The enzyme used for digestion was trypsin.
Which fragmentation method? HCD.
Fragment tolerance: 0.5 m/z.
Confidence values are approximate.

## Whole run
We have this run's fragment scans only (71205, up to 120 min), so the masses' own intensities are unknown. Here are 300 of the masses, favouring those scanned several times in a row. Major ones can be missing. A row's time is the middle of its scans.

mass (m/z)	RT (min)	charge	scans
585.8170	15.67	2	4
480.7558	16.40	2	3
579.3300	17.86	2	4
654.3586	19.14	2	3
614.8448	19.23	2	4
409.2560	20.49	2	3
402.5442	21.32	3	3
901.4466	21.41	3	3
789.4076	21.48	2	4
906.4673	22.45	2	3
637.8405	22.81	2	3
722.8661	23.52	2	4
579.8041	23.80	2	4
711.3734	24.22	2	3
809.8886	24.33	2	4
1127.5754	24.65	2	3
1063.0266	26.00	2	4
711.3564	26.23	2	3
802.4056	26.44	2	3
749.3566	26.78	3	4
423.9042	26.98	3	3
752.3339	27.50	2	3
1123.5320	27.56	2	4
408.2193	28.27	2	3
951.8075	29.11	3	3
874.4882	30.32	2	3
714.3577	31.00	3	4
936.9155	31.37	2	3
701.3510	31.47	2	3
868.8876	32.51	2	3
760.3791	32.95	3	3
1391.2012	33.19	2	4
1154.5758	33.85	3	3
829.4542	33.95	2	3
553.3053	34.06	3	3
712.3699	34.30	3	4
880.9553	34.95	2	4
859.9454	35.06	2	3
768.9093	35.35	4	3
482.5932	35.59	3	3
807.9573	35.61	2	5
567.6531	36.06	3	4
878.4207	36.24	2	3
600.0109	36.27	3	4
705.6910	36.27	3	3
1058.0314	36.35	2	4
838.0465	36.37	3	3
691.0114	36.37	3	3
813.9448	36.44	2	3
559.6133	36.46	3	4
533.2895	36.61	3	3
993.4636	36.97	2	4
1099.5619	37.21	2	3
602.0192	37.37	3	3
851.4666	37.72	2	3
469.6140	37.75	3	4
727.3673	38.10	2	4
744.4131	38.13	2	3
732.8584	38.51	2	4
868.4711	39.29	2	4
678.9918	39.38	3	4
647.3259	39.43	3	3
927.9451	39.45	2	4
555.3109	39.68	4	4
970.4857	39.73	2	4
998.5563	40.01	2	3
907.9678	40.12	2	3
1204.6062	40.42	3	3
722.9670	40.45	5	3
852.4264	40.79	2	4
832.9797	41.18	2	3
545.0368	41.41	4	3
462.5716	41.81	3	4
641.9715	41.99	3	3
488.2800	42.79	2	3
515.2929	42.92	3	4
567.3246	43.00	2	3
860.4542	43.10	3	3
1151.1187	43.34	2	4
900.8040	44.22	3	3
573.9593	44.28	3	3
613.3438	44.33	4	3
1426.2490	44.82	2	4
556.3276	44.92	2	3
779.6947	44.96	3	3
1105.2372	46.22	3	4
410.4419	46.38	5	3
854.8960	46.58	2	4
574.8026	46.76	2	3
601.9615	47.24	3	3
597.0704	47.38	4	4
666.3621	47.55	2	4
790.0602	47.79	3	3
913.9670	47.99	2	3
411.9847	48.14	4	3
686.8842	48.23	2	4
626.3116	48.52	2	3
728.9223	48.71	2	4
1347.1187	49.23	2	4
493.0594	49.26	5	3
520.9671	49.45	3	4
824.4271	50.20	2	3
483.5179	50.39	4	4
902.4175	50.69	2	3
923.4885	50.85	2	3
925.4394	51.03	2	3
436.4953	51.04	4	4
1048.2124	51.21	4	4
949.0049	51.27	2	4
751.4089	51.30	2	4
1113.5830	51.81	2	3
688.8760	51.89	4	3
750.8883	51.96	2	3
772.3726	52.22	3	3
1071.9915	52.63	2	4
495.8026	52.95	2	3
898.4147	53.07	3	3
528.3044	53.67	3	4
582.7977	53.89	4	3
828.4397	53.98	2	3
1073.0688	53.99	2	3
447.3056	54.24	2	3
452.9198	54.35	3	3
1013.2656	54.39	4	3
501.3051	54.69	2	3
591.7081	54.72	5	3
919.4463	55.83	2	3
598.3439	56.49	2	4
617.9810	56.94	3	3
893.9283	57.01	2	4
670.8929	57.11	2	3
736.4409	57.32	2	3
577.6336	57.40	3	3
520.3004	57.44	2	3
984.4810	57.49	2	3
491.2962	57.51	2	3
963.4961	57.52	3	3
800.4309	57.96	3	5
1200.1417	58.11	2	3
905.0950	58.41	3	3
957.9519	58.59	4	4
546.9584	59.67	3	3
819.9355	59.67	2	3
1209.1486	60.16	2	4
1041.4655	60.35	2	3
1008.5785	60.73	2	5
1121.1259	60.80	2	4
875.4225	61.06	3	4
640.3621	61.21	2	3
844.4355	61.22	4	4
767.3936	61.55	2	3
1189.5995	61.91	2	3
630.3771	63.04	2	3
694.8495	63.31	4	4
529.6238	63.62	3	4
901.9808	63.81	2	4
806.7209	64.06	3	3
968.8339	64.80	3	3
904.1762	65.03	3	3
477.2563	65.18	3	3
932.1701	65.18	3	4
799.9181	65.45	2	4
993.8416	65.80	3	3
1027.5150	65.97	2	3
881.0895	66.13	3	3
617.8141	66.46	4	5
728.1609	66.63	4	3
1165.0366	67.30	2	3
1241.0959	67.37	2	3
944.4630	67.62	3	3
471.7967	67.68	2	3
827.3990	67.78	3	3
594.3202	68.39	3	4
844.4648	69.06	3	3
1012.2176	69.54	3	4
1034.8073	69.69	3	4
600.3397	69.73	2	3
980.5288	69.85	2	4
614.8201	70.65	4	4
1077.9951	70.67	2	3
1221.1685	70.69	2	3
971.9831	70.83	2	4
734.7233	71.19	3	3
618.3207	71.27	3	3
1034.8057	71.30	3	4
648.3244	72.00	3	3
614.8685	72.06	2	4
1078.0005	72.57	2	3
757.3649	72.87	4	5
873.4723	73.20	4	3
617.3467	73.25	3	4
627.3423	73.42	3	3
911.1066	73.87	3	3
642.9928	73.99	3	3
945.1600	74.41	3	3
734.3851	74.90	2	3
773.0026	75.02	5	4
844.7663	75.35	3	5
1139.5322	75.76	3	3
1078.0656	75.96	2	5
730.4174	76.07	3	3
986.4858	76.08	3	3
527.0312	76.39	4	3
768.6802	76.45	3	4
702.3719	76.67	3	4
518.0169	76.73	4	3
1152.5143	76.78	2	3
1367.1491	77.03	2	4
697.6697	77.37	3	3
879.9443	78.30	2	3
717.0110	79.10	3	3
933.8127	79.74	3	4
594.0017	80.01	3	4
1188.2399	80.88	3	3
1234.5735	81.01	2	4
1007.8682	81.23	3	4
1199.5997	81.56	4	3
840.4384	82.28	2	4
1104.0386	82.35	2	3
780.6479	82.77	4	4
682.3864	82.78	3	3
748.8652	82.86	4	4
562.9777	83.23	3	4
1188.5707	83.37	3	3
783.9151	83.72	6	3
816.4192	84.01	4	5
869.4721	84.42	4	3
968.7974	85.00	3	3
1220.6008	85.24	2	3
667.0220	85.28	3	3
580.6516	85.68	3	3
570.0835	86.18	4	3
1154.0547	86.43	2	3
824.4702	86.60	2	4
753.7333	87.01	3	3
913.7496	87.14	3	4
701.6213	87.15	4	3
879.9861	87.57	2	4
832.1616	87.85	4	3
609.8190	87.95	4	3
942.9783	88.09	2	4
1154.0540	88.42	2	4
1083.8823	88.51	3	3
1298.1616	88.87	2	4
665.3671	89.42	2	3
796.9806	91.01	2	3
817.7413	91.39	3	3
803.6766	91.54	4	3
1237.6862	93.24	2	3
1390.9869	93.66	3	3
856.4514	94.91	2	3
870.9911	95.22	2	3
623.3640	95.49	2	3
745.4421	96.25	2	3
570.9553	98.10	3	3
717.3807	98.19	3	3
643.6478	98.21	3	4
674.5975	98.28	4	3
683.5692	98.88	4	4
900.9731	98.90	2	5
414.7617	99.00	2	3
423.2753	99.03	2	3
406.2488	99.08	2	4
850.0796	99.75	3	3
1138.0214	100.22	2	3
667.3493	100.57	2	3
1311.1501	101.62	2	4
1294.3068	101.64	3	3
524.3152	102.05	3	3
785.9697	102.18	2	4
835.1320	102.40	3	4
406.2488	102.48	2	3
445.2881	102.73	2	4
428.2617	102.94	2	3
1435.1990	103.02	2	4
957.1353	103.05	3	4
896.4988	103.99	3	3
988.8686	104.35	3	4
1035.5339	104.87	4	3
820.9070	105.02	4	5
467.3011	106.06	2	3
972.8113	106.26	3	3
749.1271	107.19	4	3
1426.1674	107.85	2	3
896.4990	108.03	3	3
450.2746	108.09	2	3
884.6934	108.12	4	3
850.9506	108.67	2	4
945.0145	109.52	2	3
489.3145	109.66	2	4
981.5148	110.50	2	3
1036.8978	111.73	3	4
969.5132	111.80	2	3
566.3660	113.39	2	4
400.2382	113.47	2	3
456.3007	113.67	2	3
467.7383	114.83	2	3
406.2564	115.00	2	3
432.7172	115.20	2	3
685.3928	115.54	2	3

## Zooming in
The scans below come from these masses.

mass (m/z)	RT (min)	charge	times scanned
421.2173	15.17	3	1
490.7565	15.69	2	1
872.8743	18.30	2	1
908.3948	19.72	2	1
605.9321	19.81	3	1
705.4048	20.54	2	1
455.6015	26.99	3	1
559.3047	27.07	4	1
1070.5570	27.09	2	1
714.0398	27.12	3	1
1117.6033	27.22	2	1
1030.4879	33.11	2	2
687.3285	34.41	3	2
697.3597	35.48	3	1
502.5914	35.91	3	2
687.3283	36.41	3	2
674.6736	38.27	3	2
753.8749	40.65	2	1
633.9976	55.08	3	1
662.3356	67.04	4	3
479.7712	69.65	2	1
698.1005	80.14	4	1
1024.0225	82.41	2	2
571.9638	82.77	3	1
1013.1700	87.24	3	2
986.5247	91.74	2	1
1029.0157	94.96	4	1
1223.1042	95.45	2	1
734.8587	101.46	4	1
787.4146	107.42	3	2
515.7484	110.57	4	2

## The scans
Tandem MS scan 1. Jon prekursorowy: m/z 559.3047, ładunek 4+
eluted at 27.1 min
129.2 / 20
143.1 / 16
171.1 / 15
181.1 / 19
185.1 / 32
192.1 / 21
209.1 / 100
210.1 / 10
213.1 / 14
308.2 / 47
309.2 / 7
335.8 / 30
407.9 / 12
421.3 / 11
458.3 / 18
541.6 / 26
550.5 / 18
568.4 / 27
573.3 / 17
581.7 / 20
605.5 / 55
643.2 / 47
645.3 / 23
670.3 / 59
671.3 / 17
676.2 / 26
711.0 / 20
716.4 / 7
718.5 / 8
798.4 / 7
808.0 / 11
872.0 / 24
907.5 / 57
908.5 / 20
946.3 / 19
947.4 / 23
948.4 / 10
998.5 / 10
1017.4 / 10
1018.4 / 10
Fragment annotation: 458.3: y4; 573.3: y5 +D; 670.3: y6 +P; 335.8: y6++; 798.4: y7 +K; 998.5: y9 +AE; 568.4: y10++ +H; 711.0: y12++ +WV; 808.0: y14++ +GH; 872.0: y16++ +GA; 581.7: y16+++; 907.5: y17++ +A; 605.5: y17+++; 643.2: y18+++ +I; 676.2: y19+++ +V; 209.1: b2 +AH; 308.2: b3 +V; 421.3: b4 +I; 407.9: b9++; 550.5: b11++ +WV; 645.3: b13-H2O++; 181.1: a2; 671.3: y6 isotope
Possible peptides:
* AHVIAGAGHWVHAEKPDAVLR: very high

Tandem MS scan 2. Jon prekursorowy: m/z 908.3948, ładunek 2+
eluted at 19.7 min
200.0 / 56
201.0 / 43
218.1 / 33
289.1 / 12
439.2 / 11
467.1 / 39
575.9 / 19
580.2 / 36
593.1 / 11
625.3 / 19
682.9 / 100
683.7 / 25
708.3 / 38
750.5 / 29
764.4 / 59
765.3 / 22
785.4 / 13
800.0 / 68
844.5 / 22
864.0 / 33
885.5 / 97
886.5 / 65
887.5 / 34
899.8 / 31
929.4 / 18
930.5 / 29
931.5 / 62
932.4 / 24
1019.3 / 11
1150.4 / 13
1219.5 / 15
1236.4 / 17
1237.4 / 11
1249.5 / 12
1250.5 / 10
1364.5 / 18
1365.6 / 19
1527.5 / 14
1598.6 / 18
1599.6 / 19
Fragment annotation: 218.1: y2 +QA; 289.1: y3 +A; 1236.4: y12; 467.1: b4; 580.2: b5 +I; 1150.4: b11; 1249.5: b12 +V; 625.3: b12++; 1364.5: b13 +D; 682.9: b13++; 1527.5: b14 +Y; 764.4: b14++; 1598.6: b15 +A; 800.0: b15++; 200.0: y2-H2O; 1219.5: y12-NH3; 439.2: a4; 864.0: b16++ or y16-H2O++; 1237.4: y12 isotope; 1250.5: b12 isotope; 1365.6: b13 isotope; 1599.6: b15 isotope
Possible peptides:
* AEEHISSSHGDVDYAQA: very high

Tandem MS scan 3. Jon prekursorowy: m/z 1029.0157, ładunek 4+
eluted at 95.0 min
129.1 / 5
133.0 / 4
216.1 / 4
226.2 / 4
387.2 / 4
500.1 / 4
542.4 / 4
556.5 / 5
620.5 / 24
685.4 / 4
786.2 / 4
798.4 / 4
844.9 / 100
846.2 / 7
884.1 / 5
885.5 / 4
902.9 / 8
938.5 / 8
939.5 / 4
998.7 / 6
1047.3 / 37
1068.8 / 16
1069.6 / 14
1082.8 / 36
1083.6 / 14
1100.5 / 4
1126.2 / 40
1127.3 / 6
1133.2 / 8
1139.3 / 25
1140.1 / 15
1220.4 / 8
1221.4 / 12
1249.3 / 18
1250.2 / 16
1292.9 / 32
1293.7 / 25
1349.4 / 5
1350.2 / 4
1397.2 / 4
Fragment annotation: -
Possible peptides: none found

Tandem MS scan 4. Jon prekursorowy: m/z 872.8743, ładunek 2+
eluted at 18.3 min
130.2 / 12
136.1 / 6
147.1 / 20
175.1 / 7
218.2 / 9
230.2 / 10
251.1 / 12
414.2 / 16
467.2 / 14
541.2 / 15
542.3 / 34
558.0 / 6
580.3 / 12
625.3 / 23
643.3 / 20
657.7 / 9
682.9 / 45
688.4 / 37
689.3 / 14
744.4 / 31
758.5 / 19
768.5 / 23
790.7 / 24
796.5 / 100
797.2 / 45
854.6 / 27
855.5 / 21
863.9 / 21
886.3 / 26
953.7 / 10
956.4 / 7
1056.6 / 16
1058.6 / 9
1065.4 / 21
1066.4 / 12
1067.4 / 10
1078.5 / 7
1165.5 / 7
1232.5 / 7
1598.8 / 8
Compared with scan 2, this peptide measures about 71.04 Da lighter. The peaks in common include that scan's b4, b5, b12++, b13++ and b15. Moved by the same mass: scan 2's y2 to 147.1 (y1 here), y3 to 218.2 (y2 here), y12 to 1165.5 (y11 here).
Fragment annotation: 147.1: y1 +Q; 218.2: y2 +A; 1078.5: y10; 1165.5: y11 +S; 467.2: b4; 580.3: b5 +I; 625.3: b12++; 682.9: b13++ +D; 1598.8: b15 +YA; 130.2: y1-NH3; 886.3: y8-H2O; 1232.5: b12-NH3; 863.9: p-H2O++; 136.1: imm(Y)
Possible peptides:
* AEEHISSSHGDVDYAQ: high

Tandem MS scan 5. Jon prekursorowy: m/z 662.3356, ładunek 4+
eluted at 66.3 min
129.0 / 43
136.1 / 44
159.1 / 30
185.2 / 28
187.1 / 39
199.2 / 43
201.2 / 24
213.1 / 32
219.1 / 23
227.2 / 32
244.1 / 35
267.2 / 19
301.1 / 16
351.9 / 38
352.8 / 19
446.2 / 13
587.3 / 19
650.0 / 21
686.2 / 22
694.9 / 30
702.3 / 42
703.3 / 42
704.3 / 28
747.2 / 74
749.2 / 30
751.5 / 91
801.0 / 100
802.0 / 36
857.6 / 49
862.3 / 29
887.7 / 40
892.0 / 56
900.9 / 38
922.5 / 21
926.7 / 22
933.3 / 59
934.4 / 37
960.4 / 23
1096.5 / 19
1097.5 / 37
Fragment annotation: 446.2: y4; 267.2: y5++ +S; 702.3: y12++; 801.0: b15++; 922.5: b17++ +DK; 129.0: y1-H2O; 686.2: b7-NH3
Possible peptides:
* ASDLANMLLQDAGWNDKR(+0.98)ISDALK: very low
* ASDLANMLLQDAGWN(+0.98)DKRISDALK: very low
* ASDLAN(+0.98)MLLQDAGWNDKRISDALK: very low

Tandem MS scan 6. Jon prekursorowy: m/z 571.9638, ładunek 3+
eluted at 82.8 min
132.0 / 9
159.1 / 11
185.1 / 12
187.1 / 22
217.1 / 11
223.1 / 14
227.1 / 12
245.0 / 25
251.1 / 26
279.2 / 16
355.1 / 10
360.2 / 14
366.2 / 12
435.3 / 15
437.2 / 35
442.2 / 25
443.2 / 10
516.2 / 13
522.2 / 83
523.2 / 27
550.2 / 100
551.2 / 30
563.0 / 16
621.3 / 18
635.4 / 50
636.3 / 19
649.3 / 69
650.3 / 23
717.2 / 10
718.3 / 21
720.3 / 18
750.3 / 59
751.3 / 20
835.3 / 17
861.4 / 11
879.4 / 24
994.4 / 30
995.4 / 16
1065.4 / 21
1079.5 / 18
Fragment annotation: 132.0: y1 +I; 279.2: y2 +F; 435.3: y3 +R; 522.2: y4 +S; 635.4: y5 +L; 750.3: y6 +D; 879.4: y7 +E; 994.4: y8 +D; 1065.4: y9 +A; 251.1: b2 +HL; 366.2: b3 +D; 437.2: b4 +A; 550.2: b5 +L; 649.3: b6 +V; 720.3: b7 +A; 835.3: b8 +D; 1079.5: b10 +ED; 718.3: b13++ +LSR; 861.4: y7-H2O; 223.1: a2; 621.3: a6; 523.2: y4 isotope; 551.2: b5 isotope; 636.3: y5 isotope; 650.3: b6 isotope; 751.3: y6 isotope; 995.4: y8 isotope
Possible peptides:
* HLDALVADEDLSRFI: very high

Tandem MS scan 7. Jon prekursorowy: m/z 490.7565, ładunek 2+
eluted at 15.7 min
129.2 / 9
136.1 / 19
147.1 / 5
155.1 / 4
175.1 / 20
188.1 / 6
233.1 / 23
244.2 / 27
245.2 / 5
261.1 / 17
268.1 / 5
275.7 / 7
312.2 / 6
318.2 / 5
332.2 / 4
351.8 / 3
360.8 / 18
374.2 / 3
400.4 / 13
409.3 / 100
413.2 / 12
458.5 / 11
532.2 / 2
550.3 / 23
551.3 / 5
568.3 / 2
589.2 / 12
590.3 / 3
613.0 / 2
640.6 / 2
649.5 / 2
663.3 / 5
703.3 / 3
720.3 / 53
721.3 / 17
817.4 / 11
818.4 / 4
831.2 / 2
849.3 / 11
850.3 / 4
Fragment annotation: 175.1: y1 +R; 312.2: y2 +H; 413.2: y3 +T; 550.3: y4 +H; 663.3: y5 +L; 332.2: y5++; 720.3: y6 +G; 360.8: y6++; 817.4: y7 +P; 409.3: y7++; 261.1: b2 +YP; 318.2: b3 +G; 568.3: b5 +LH; 532.2: y4-H2O; 703.3: y6-NH3; 400.4: y7-H2O++; 233.1: a2; 721.3: y6 isotope; 818.4: y7 isotope
Possible peptides:
* YPGLHTHR: very high

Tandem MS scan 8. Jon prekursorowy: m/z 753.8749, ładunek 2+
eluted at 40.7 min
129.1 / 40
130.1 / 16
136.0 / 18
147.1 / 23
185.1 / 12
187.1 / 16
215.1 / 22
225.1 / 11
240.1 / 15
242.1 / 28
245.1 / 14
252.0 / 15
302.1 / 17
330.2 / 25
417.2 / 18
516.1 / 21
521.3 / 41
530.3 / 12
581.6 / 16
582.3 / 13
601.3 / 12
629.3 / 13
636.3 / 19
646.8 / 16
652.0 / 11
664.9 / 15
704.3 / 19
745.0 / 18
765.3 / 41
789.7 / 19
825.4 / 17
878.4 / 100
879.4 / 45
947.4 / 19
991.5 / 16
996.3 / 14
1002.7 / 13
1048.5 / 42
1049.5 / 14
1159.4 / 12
Fragment annotation: 147.1: y1 +K; 521.3: y4 +ARF; 636.3: y5 +D; 765.3: y6 +E; 878.4: y7 +I; 991.5: y8 +I; 1048.5: y9 +G; 646.8: y11++ +DE; 704.3: y12++ +N(+0.98); 215.1: b2 +VN(+0.98); 330.2: b3 +D; 516.1: b5 +EG; 629.3: b6 +I; 129.1: y1-H2O; 187.1: a2; 302.1: a3; 745.0: p-H2O++; 879.4: y7 isotope; 1049.5: y9 isotope
Possible peptides:
* VN(+0.98)DEGIIEDARFK: very high

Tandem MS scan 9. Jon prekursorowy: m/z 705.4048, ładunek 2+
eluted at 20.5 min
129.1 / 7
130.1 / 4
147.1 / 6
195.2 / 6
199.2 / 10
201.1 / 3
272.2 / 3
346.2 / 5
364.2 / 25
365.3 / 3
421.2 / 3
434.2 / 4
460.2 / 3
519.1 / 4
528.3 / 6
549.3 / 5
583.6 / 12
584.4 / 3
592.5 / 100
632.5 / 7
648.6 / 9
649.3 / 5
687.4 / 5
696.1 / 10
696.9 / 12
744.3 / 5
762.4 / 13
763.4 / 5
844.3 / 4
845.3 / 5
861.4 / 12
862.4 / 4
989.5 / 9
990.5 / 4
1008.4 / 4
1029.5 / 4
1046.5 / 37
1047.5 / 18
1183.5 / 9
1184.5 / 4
Fragment annotation: 147.1: y1 +K; 434.2: y3 +WT; 762.4: y6 +ATR; 861.4: y7 +V; 989.5: y8 +Q; 1046.5: y9 +G; 1183.5: y10 +H; 592.5: y10++; 364.2: b3 +LIH; 421.2: b4 +G; 549.3: b5 +Q; 129.1: y1-H2O; 744.3: y6-H2O; 1029.5: y9-NH3; 346.2: b3-H2O; 199.2: a2; 696.1: p-H2O++; 365.3: b3 isotope; 763.4: y6 isotope; 862.4: y7 isotope; 990.5: y8 isotope; 1047.5: y9 isotope; 1184.5: y10 isotope
Possible peptides:
* LIHGQVATRWTK: very high

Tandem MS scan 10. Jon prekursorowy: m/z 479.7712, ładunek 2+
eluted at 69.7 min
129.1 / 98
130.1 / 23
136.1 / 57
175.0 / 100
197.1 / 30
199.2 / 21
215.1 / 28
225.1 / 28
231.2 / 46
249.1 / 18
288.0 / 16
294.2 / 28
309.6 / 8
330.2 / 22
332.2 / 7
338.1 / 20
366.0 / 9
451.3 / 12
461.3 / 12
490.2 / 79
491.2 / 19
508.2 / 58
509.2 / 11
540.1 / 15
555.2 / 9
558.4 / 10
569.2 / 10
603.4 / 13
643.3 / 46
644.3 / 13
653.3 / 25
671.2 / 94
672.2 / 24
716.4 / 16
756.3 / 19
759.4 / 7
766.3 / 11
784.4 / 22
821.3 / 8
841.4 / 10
Fragment annotation: 175.0: y2 +GV; 288.0: y3 +L; 508.2: y5 +GY; 821.3: y8 +SLL; 225.1: b2 +HS; 338.1: b3 +L; 671.2: b6 +LGY; 784.4: b7 +L; 841.4: b8 +G; 716.4: y7-H2O; 490.2: b5-H2O; 653.3: b6-H2O; 766.3: b7-H2O; 197.1: a2; 451.3: y4 or b4; 136.1: imm(Y); 491.2: b5-H2O isotope; 509.2: y5 isotope; 672.2: b6 isotope
Possible peptides:
* HSLLGYLGV: high
* HSLGLYLGV: very low

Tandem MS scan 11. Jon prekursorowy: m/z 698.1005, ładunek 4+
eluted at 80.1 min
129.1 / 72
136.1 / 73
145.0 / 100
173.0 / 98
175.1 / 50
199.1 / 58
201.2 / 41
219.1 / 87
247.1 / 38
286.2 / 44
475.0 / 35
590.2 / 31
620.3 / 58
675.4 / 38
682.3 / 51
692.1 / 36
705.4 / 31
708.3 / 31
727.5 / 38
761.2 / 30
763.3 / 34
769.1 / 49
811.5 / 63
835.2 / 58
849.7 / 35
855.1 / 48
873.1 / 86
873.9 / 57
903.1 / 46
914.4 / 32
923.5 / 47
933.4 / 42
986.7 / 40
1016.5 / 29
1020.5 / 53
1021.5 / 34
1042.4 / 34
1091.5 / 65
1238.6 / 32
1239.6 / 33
Fragment annotation: 590.2: y5; 705.4: y6 +D; 1020.5: y9 +SDL; 1091.5: y10 +A; 1238.6: y11 +F; 727.5: y13++ +SQ; 769.1: y20+++; 811.5: y21+++ +Q; 835.2: y22+++ +A; 873.1: y23+++ +L; 173.0: b2 +TA; 286.2: b3 +L; 849.7: b15++; 1042.4: b19++; 145.0: a2; 933.4: y8 or b8; 136.1: imm(Y); 1021.5: y9 isotope
Possible peptides:
* TALAQYRELAAFSQFASDLDDATRK selected as M+1: very low
* TALAQYR(+0.98)ELAAFSQFASDLDDATRK: very low
* TALAQ(+0.98)YRELAAFSQFASDLDDATRK: very low
* TALAQYRELAAFSQ(+0.98)FASDLDDATRK: very low

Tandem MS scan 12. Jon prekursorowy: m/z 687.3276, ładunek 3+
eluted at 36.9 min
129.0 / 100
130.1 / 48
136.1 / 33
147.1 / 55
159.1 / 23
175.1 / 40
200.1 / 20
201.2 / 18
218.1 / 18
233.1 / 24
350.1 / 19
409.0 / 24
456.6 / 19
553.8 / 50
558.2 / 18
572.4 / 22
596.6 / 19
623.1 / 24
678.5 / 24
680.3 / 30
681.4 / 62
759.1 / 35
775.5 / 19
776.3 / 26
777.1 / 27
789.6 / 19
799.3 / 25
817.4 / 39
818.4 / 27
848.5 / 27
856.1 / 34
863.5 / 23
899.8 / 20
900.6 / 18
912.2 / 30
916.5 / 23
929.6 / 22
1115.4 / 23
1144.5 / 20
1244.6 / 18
Fragment annotation: 147.1: y1 +K; 218.1: y2 +A; 233.1: y4++ +VF; 680.3: y6 +SE; 817.4: y7 +H; 916.5: y8 +V; 596.6: y10++ +FQ; 1144.5: b10; 848.5: b15++; 129.0: y1-H2O; 200.1: y2-H2O; 799.3: b14++ or y7-H2O; 681.4: p-H2O+++
Possible peptides:
* (+27.99)-TTGEHEVSFQVHSEVFAK: moderate
* TTGEHEVS(+27.99)FQVHSEVFAK: very low
* TT(+27.99)GEHEVSFQVHSEVFAK: very low
* T(+27.99)TGEHEVSFQVHSEVFAK: very low

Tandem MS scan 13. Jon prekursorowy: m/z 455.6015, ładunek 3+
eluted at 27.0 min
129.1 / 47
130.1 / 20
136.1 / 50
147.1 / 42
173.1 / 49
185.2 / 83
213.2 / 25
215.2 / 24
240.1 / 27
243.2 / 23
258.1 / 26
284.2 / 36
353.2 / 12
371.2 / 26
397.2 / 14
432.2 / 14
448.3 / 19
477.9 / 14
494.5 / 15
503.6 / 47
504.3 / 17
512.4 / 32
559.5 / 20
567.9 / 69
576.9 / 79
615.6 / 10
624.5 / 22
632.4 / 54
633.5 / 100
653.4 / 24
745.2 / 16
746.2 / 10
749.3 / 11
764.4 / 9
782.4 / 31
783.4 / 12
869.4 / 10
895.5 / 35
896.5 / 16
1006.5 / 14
Fragment annotation: 147.1: y1 +K; 284.2: y2 +H; 397.2: y3 +L; 653.4: y5 +KQ; 782.4: y6 +E; 895.5: y7 +I; 448.3: y7++; 512.4: y8++ +Q; 576.9: y9++ +E; 633.5: y10++ +L; 213.2: b2 +VL; 129.1: y1-H2O; 624.5: y10-H2O++; 185.2: a2; 783.4: y6 isotope; 896.5: y7 isotope
Possible peptides:
* VLEQIEKQLHK: very high

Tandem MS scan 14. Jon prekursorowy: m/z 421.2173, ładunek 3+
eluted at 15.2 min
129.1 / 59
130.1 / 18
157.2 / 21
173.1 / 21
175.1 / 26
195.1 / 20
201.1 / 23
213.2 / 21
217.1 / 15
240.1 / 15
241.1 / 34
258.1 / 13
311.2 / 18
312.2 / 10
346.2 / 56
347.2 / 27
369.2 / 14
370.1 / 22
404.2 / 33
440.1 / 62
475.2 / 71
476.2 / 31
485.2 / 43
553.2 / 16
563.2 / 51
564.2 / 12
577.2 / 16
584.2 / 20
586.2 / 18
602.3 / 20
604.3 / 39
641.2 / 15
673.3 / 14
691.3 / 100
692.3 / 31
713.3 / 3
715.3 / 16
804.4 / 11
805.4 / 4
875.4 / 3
Fragment annotation: 404.2: y3 +TRK; 475.2: y4 +A; 604.3: y5 +E; 691.3: y6 +S; 346.2: y6++; 804.4: y7 +I; 875.4: y8 +A; 258.1: b2 +QE; 129.1: y1-H2O; 240.1: b2-H2O; 369.2: b3-H2O; 370.1: b3-NH3; 440.1: b4-H2O; 553.2: b5-H2O; 692.3: y6 isotope; 805.4: y7 isotope
Possible peptides:
* QEEAISEATRK: very high

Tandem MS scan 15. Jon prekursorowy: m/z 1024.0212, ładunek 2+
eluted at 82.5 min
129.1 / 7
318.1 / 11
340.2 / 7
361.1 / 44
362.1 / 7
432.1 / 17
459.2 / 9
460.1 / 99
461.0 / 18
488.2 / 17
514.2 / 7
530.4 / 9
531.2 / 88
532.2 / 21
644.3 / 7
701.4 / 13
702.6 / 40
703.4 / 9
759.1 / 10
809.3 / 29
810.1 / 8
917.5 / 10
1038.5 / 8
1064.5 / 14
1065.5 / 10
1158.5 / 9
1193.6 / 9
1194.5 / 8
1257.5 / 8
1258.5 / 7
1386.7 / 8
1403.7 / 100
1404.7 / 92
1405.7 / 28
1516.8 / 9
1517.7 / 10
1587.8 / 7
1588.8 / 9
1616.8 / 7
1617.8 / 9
Fragment annotation: 488.2: y4; 701.4: y7 +AAA; 917.5: y9 +TD; 459.2: y9++; 1064.5: y10 +F; 1193.6: y11 +E; 1403.7: y13 +PL; 702.6: y13++; 1516.8: y14 +L; 759.1: y14++; 1587.8: y15 +A; 361.1: b3 +(+43.01)-SDD; 460.1: b4 +V; 531.2: b5 +A; 644.3: b6 +L; 129.1: y1-H2O; 1386.7: y13-NH3; 514.2: b5-NH3; 432.1: a4; 362.1: b3 isotope; 461.0: b4 isotope; 532.2: b5 isotope; 1065.5: y10 isotope; 1194.5: y11 isotope; 1404.7: y13 isotope; 1517.7: y14 isotope; 1588.8: y15 isotope
Possible peptides:
* (+43.01)-SDDVALPLEFTDAAANKVK: high

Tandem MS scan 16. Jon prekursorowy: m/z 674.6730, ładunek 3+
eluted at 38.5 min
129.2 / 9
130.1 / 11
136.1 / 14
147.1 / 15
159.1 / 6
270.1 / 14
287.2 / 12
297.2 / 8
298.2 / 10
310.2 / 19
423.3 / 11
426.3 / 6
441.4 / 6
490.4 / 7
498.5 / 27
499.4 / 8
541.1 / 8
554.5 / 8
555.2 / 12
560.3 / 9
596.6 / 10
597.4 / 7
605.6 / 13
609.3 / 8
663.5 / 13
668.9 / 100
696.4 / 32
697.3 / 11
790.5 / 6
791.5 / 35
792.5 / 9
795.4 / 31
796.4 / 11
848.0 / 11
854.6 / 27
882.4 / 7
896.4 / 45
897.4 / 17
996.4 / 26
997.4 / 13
Fragment annotation: 147.1: y1 +K; 310.2: y2 +Y; 423.3: y3 +L; 609.3: y5 +AD; 696.4: y6 +S; 795.4: y7 +V; 896.4: y8 +T; 790.5: y14++; 854.6: y15++ +Q; 129.2: y1-H2O; 130.1: y1-NH3; 297.2: b2-H2O; 298.2: b2-NH3; 426.3: b3-NH3; 882.4: b7-NH3; 791.5: b14-H2O++; 848.0: b15-H2O++; 287.2: a2; 668.9: p-H2O+++; 136.1: imm(Y); 159.1: imm(W); 697.3: y6 isotope; 796.4: y7 isotope; 897.4: y8 isotope
Possible peptides:
* QWQERGNNLTVSADLYK: very high

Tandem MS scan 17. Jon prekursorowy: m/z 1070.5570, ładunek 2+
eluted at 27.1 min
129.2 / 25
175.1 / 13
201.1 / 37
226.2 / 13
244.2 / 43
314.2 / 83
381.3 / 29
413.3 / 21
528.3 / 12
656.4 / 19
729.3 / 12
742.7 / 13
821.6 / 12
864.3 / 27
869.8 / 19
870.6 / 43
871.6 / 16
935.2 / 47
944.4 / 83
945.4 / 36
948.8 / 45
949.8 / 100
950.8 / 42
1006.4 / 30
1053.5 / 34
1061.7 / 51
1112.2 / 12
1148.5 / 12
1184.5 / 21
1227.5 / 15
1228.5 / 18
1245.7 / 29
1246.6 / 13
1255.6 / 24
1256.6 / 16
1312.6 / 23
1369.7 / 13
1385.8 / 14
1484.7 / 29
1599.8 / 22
Fragment annotation: 244.2: y2 +PK; 381.3: y3 +H; 528.3: y4 +F; 1053.5: y8; 1184.5: y9 +M; 1255.6: y10 +A; 1484.7: y12 +TQ; 742.7: y12++; 1599.8: y13 +D; 864.3: y14++ +K; 201.1: b2 +SI; 314.2: b3 +L; 413.3: b4 +V; 656.4: b6 +KD; 226.2: y2-H2O; 1061.7: p-H2O++; 1256.6: y10 isotope
Possible peptides:
* SILVKDTQAMKEMHFHPK: very high

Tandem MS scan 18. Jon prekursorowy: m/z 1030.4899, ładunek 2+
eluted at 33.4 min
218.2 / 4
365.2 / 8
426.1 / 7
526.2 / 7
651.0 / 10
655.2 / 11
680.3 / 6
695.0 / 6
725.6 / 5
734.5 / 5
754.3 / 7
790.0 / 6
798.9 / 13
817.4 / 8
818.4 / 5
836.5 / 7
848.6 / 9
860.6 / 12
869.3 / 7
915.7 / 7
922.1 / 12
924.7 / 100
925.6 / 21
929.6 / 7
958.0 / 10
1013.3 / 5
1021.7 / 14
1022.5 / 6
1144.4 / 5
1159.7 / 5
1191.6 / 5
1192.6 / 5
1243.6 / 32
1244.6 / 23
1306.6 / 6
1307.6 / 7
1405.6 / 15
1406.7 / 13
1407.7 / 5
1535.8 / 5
Fragment annotation: 218.2: y2 +AK; 365.2: y3 +F; 680.3: y6 +SEV; 817.4: y7 +H; 1191.6: y10 +FQV; 1306.6: y11 +S(+27.99); 1405.6: y12 +V; 836.5: y14++ +HE; 929.6: y16++ +GE; 526.2: b5; 655.2: b6 +E; 754.3: b7 +V; 869.3: b8 +S(+27.99); 1144.4: b10 +FQ; 1243.6: b11 +V; 798.9: b14++ +HSE; 848.6: b15++ +V; 922.1: b16++ +F; 1021.7: p-H2O++; 818.4: y7 isotope; 1244.6: b11 isotope; 1406.7: y12 isotope
Possible peptides:
* TTGEHEVS(+27.99)FQVHSEVFAK: high

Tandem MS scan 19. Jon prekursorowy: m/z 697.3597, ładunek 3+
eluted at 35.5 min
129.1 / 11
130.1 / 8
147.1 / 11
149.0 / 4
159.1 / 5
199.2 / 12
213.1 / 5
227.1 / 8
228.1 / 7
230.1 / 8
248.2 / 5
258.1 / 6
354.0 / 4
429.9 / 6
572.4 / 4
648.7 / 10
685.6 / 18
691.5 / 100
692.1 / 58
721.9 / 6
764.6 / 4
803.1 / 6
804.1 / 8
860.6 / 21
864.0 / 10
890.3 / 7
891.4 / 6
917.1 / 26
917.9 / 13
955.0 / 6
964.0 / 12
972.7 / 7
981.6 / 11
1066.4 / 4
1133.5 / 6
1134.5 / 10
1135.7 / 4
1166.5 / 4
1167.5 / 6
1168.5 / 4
Fragment annotation: 147.1: y1 +K; 248.2: y2 +T; 429.9: y7++; 572.4: y9++ +RE; 721.9: y11++ +LW; 860.6: y13++ +NY; 917.1: y14++ +L; 981.6: y15++ +E; 258.1: b2 +QE; 129.1: y1-H2O; 648.7: b15+++ or y15-H2O+++; 964.0: b15-NH3++ or b15-H2O++; 691.5: p-H2O+++; 159.1: imm(W)
Possible peptides:
* QELNYLWREERPEVTK: very high

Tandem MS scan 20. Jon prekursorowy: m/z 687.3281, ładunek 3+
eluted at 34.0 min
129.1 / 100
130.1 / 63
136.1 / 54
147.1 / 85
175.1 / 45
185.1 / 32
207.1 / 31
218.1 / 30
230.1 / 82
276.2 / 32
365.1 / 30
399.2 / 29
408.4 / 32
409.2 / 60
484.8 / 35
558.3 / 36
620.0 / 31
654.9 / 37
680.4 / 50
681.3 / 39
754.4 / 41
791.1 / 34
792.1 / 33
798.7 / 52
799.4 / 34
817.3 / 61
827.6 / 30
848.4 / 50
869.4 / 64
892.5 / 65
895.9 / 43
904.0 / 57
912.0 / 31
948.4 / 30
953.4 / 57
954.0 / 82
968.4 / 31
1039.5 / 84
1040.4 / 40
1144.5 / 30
Same neutral mass as scan 18, at another charge. Recurring here: scan 18's b8, b10, b14++, b15++, y2, y3, y6 and y7.
Fragment annotation: 147.1: y1 +K; 218.1: y2 +A; 365.1: y3 +F; 680.4: y6 +SEV; 817.3: y7 +H; 409.2: y7++; 558.3: y14+++; 754.4: b7; 869.4: b8 +S(+27.99); 1144.5: b10 +FQ; 798.7: b14++; 848.4: b15++ +V; 129.1: y1-H2O; 948.4: b17-H2O++; 175.1: a2
Possible peptides:
* TTGEHEVS(+27.99)FQVHSEVFAK: low
* (+27.99)-TTGEHEVSFQVHSEVFAK: very low
* TT(+27.99)GEHEVSFQVHSEVFAK: very low

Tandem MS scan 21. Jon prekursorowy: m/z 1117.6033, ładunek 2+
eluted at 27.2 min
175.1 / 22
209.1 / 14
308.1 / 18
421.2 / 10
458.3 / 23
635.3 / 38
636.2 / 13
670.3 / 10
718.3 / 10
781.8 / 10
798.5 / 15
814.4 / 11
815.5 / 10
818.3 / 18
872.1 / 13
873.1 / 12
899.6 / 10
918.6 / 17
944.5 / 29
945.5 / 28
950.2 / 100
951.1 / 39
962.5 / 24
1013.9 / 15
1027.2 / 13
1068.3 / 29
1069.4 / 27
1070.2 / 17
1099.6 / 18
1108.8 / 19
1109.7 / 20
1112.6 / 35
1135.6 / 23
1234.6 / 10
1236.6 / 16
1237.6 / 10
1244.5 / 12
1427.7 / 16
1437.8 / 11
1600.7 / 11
Same neutral mass as scan 1, in a different charge state and at about the same time. Recurring here: scan 1's b2, b3, b4, y4, y6, y7 and y16++.
Fragment annotation: 175.1: y1 +R; 458.3: y4 +AVL; 670.3: y6 +PD; 798.5: y7 +K; 1135.6: y10 +HAE; 1234.6: y11 +V; 872.1: y16++; 1013.9: y19++ +VIA; 209.1: b2 +AH; 308.1: b3 +V; 421.2: b4 +I; 814.4: b9; 1099.6: b11 +WV; 1236.6: b12 +H; 1108.8: p-H2O++; 1237.6: b12 isotope
Possible peptides:
* AHVIAGAGHWVHAEKPDAVLR: very high

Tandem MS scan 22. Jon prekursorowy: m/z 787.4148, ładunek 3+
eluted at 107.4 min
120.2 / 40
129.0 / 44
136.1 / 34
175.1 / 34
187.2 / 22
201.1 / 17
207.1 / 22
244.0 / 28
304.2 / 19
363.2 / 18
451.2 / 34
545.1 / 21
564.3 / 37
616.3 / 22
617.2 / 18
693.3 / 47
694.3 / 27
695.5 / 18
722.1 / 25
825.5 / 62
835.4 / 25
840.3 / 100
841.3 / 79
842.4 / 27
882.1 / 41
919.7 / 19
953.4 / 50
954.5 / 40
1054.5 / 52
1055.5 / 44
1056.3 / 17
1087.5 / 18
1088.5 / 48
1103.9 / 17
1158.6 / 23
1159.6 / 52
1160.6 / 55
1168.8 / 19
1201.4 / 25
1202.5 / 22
Fragment annotation: 175.1: y1 +R; 304.2: y2 +E; 451.2: y3 +F; 564.3: y4 +L; 693.3: y5 +E; 840.3: y6 +F; 953.4: y7 +L; 1054.5: y8 +T; 1201.4: y9 +F; 207.1: b4++; 616.3: b6 +GF; 1088.5: b12; 545.1: b12++; 1159.6: b13 +A; 825.5: b17-H2O++; 120.2: imm(F); 1202.5: y9 isotope
Possible peptides:
* KVIAGFAGGTADAFTLFELFER: very high

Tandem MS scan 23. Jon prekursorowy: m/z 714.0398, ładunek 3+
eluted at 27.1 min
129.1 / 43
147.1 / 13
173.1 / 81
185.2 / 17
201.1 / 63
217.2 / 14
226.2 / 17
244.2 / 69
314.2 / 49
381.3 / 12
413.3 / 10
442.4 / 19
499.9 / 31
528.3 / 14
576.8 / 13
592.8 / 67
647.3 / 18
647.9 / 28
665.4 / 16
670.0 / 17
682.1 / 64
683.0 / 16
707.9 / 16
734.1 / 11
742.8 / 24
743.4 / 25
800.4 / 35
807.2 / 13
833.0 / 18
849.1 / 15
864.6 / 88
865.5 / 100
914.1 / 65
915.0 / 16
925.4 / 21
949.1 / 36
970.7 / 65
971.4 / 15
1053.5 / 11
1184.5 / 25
The same neutral mass as scan 17, at another charge and at about the same time. Shared peaks include that scan's b4, y2, y3, y4, y8, y9, y12++ and y14++.
Fragment annotation: 147.1: y1 +K; 244.2: y2 +P; 381.3: y3 +H; 528.3: y4 +F; 665.4: y5 +H; 925.4: y7 +EM; 1053.5: y8 +K; 1184.5: y9 +M; 592.8: y9++; 742.8: y12++ +TQA; 800.4: y13++ +D; 864.6: y14++ +K; 576.8: y14+++; 914.1: y15++ +V; 970.7: y16++ +L; 201.1: b2 +SI; 314.2: b3 +L; 413.3: b4 +V; 807.2: b14++; 949.1: b16++ +FH; 129.1: y1-H2O; 226.2: y2-H2O; 173.1: a2; 647.3: y5-H2O or y16+++
Possible peptides:
* SILVKDTQAMKEMHFHPK: very high

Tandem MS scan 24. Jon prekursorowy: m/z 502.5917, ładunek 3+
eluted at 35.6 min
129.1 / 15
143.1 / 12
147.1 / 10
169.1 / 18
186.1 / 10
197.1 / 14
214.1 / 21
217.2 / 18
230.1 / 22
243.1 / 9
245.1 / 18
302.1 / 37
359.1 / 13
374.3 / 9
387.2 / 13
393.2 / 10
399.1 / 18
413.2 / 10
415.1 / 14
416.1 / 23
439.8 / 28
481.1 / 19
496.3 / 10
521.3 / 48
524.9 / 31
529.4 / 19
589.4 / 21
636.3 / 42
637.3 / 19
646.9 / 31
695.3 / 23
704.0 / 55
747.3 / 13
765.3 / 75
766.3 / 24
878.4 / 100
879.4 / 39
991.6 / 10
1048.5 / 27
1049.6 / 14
Compared with scan 8, the neutral mass is about 0.98 Da lighter. The peaks in common include scan 8's y4, y5, y6, y7, y8, y9, y11++ and y12++.
Fragment annotation: 147.1: y1 +K; 521.3: y4 +ARF; 636.3: y5 +D; 765.3: y6 +E; 878.4: y7 +I; 439.8: y7++; 991.6: y8 +I; 496.3: y8++; 1048.5: y9 +G; 524.9: y9++; 589.4: y10++ +E; 393.2: y10+++; 646.9: y11++ +D; 704.0: y12++ +N; 214.1: b2 +VN; 129.1: y1-H2O; 747.3: y6-H2O; 374.3: y6-H2O++; 197.1: b2-NH3; 186.1: a2; 695.3: y12-NH3++ or y12-H2O++; 637.3: y5 isotope; 766.3: y6 isotope; 879.4: y7 isotope; 1049.6: y9 isotope
Possible peptides:
* VNDEGIIEDARFK: very high

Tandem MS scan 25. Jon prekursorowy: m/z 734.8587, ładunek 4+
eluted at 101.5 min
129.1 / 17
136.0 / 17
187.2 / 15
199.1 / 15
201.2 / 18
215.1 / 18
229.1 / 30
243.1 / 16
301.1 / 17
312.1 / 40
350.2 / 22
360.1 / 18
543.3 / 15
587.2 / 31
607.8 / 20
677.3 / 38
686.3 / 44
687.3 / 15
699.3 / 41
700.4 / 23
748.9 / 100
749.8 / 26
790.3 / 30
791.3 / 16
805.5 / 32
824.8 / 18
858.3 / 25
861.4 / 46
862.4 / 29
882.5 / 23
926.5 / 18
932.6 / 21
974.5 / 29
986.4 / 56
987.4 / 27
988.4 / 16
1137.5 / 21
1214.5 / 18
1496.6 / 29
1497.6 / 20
Fragment annotation: 312.1: y2 +HR; 677.3: y5 +SYD; 790.3: y6 +L; 861.4: y7 +A; 974.5: y8 +L; 1137.5: y9 +Y; 1496.6: y12 +PMM; 748.9: y12++; 805.5: y13++ +L; 926.5: y15++ +EI; 587.2: b5; 686.3: b6 +V; 858.3: b8 +N(+0.98)G; 986.4: b9 +Q; 543.3: b10++ +V; 1214.5: b11 +E; 607.8: b11++; 136.0: imm(Y); 687.3: b6 isotope; 791.3: y6 isotope; 862.4: y7 isotope; 987.4: b9 isotope; 1497.6: y12 isotope
Possible peptides:
* DRPM(+15.99)AVN(+0.98)GQVEILPMMYLALSYDHR: high

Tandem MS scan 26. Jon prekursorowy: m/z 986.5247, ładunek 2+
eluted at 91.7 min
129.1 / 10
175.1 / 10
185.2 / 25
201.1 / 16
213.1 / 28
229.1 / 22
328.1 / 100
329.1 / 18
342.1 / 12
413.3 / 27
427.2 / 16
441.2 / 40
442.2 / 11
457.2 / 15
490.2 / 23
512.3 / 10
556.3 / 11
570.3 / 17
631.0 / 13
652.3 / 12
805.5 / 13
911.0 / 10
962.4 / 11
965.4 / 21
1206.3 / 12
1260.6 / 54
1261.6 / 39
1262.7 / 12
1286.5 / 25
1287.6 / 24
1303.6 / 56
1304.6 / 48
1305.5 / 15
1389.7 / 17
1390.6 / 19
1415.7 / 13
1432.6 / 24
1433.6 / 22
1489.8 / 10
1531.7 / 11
Fragment annotation: 175.1: y1 +R; 490.2: y4 +ALM; 805.5: y7 +TVD; 1303.6: y11; 1432.6: y12 +E; 1531.7: y13 +V; 213.1: b2 +LV; 328.1: b3 +D; 441.2: b4 +I; 1286.5: y11-NH3; 185.2: a2; 413.3: a4; 512.3: a5; 652.3: y11++ or b6-NH3; 442.2: b4 isotope; 1287.6: y11-NH3 isotope; 1304.6: y11 isotope; 1433.6: y12 isotope
Possible peptides:
* LVDIVEPTEK(+43.01)TVDALMR: high

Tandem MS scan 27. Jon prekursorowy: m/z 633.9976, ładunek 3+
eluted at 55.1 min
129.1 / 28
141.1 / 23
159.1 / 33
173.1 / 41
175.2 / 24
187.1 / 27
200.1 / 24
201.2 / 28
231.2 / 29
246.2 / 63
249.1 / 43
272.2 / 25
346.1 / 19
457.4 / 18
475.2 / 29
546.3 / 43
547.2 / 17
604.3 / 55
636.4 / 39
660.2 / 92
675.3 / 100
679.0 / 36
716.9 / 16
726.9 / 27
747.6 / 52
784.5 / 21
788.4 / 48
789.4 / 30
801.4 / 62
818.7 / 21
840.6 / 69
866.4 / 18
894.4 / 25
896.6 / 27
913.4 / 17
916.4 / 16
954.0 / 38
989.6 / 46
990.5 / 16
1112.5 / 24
Fragment annotation: 175.2: y1 +R; 475.2: y4 +AQT; 604.3: y5 +E; 675.3: y6 +A; 788.4: y7 +L; 916.4: y8 +Q; 187.1: b3++ +DEK; 784.5: b7; 913.4: b8 +E; 457.4: b8++; 1112.5: b10 +AQ; 789.4: y7 isotope
Possible peptides:
* DEKIANLEAQLAEAQTR: very high

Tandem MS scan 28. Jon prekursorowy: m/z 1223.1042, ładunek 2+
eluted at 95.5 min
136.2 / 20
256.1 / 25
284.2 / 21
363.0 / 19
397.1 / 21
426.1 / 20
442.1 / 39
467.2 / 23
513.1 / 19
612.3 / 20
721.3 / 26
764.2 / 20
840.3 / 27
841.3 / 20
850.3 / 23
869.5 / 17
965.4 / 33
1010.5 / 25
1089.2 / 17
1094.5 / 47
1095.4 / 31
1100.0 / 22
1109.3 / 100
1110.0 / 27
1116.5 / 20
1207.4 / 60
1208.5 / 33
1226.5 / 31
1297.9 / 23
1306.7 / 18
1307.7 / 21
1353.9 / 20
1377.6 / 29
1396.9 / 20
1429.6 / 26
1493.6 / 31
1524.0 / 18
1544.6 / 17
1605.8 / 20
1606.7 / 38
Fragment annotation: 363.0: y3 +TSR; 721.3: y7; 850.3: y8 +E; 965.4: y9 +D; 1094.5: y10 +E; 1207.4: y11 +L; 1306.7: y12 +V; 1377.6: y13 +A; 1605.8: y15 +LD; 1109.3: y22++; 397.1: b4; 840.3: b9; 1100.0: y22-H2O++; 1095.4: y10 isotope; 1208.5: y11 isotope
Possible peptides:
* EVPASADGILDAVLEDEGTTVTSR: high

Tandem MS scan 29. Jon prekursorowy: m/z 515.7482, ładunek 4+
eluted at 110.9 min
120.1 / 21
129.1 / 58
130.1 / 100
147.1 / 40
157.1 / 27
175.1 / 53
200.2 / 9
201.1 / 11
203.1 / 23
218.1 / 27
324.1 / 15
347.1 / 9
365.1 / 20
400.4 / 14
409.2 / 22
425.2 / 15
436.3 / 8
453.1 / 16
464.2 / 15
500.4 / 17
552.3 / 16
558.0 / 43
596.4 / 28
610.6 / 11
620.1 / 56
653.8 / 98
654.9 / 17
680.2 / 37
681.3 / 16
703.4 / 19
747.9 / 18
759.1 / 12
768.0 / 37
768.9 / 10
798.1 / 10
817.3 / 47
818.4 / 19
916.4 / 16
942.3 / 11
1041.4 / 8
The same neutral mass as scan 18, at another charge, but 78 min later. Recurring here: scan 18's y2, y3, y6 and y7.
Fragment annotation: 147.1: y1 +K; 218.1: y2 +A; 365.1: y3 +F; 464.2: y4 +V; 680.2: y6 +SE; 817.3: y7 +H; 409.2: y7++; 916.4: y8 +V; 596.4: y10++ +FQ; 436.3: y11+++ +S(+27.99); 703.4: y12++ +V; 768.0: y13++ +E; 558.0: y14+++ +H; 620.1: y16+++ +GE; 203.1: b2 +TT; 129.1: y1-H2O; 200.2: y2-H2O; 201.1: y2-NH3; 347.1: y3-H2O; 175.1: a2; 653.8: y11++ or y17+++; 120.1: imm(F); 681.3: y6 isotope; 818.4: y7 isotope
Possible peptides:
* TTGEHEVS(+27.99)FQVHSEVFAK: high

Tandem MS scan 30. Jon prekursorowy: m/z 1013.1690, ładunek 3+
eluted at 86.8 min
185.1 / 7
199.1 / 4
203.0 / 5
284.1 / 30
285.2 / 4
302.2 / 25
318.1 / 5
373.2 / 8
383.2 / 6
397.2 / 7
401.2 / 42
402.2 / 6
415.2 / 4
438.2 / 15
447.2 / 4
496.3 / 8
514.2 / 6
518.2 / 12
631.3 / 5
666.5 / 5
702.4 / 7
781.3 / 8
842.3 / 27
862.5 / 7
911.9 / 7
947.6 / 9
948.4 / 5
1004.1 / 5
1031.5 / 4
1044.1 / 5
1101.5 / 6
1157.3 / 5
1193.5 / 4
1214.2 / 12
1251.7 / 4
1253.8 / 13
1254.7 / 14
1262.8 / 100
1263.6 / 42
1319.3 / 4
Fragment annotation: 318.1: y3 +NGK; 447.2: y4 +E; 518.2: y5 +A; 631.3: y6 +I; 702.4: y7 +A; 1193.5: y11; 1044.1: y19++; 1101.5: y20++ +N(+0.98); 1214.2: y22++ +PQ; 1262.8: y23++ +P; 842.3: y23+++; 1319.3: y24++ +I; 203.0: b2 +TT; 302.2: b3 +V; 401.2: b4 +V; 514.2: b5 +I; 1253.8: y23-H2O++; 185.1: b2-H2O; 284.1: b3-H2O; 383.2: b4-H2O; 496.3: b5-H2O; 1251.7: b23-H2O++; 373.2: a4; 402.2: b4 isotope
Possible peptides:
* TTVVIPPQN(+0.98)DIDLHANDMNFVAIAENGK: low
* TTVVIPPQNDIDLHAN(+0.98)DMNFVAIAENGK: very low
* TTVVIPPQNDIDLHANDMN(+0.98)FVAIAENGK: very low
* TTVVIPPQ(+0.98)NDIDLHANDMNFVAIAENGK: very low

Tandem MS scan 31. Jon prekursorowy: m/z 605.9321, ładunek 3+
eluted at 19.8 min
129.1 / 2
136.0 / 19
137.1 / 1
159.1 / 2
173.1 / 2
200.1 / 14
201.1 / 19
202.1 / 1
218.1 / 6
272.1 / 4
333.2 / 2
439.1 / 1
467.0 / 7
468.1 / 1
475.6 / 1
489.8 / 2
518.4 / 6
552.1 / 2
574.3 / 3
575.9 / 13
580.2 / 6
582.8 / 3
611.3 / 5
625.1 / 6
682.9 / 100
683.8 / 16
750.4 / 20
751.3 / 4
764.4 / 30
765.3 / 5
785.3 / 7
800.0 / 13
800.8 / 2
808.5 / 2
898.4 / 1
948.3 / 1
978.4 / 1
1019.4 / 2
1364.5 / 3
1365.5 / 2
The same neutral mass as scan 2, at another charge and at about the same time. The peaks in common include scan 2's b4, b5, b12++, b13, b13++, b14++, b15++ and y2.
Fragment annotation: 218.1: y2 +QA; 201.1: b2 +AE; 467.0: b4 +EH; 580.2: b5 +I; 978.4: b9; 518.4: b10++ +G; 575.9: b11++ +D; 625.1: b12++ +V; 1364.5: b13 +D; 682.9: b13++; 764.4: b14++ +Y; 800.0: b15++ +A; 200.1: y2-H2O; 272.1: y3-NH3; 552.1: a5; 136.0: imm(Y); 468.1: b4 isotope; 1365.5: b13 isotope
Possible peptides:
* AEEHISSSHGDVDYAQA: very high

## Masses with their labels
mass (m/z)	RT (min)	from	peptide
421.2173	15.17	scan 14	QEEAISEATRK
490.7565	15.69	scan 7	YPGLHTHR
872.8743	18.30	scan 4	AEEHISSSHGDVDYAQ
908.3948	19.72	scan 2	AEEHISSSHGDVDYAQA
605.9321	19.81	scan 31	AEEHISSSHGDVDYAQA
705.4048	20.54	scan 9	LIHGQVATRWTK
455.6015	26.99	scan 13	VLEQIEKQLHK
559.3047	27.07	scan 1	AHVIAGAGHWVHAEKPDAVLR
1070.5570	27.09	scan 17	SILVKDTQAMKEMHFHPK
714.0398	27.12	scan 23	SILVKDTQAMKEMHFHPK
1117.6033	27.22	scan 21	AHVIAGAGHWVHAEKPDAVLR
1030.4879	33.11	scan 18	TTGEHEVS(+27.99)FQVHSEVFAK
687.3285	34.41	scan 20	TTGEHEVS(+27.99)FQVHSEVFAK (site uncertain)
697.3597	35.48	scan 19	QELNYLWREERPEVTK
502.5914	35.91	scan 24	VNDEGIIEDARFK
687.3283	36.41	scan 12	(+27.99)-TTGEHEVSFQVHSEVFAK (site uncertain)
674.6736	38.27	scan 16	QWQERGNNLTVSADLYK
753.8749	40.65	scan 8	VN(+0.98)DEGIIEDARFK
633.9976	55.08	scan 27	DEKIANLEAQLAEAQTR
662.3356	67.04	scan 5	ASDLANMLLQDAGWNDKR(+0.98)ISDALK (only a guess)
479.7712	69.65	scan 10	HSLLGYLGV
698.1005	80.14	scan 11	TALAQYRELAAFSQFASDLDDATRK selected as M+1 (only a guess)
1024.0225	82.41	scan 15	(+43.01)-SDDVALPLEFTDAAANKVK
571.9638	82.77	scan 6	HLDALVADEDLSRFI
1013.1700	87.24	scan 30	TTVVIPPQN(+0.98)DIDLHANDMNFVAIAENGK (site uncertain)
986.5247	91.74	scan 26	LVDIVEPTEK(+43.01)TVDALMR
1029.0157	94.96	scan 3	not assigned
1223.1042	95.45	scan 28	EVPASADGILDAVLEDEGTTVTSR
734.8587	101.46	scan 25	DRPM(+15.99)AVN(+0.98)GQVEILPMMYLALSYDHR
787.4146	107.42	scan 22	KVIAGFAGGTADAFTLFELFER
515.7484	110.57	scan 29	TTGEHEVS(+27.99)FQVHSEVFAK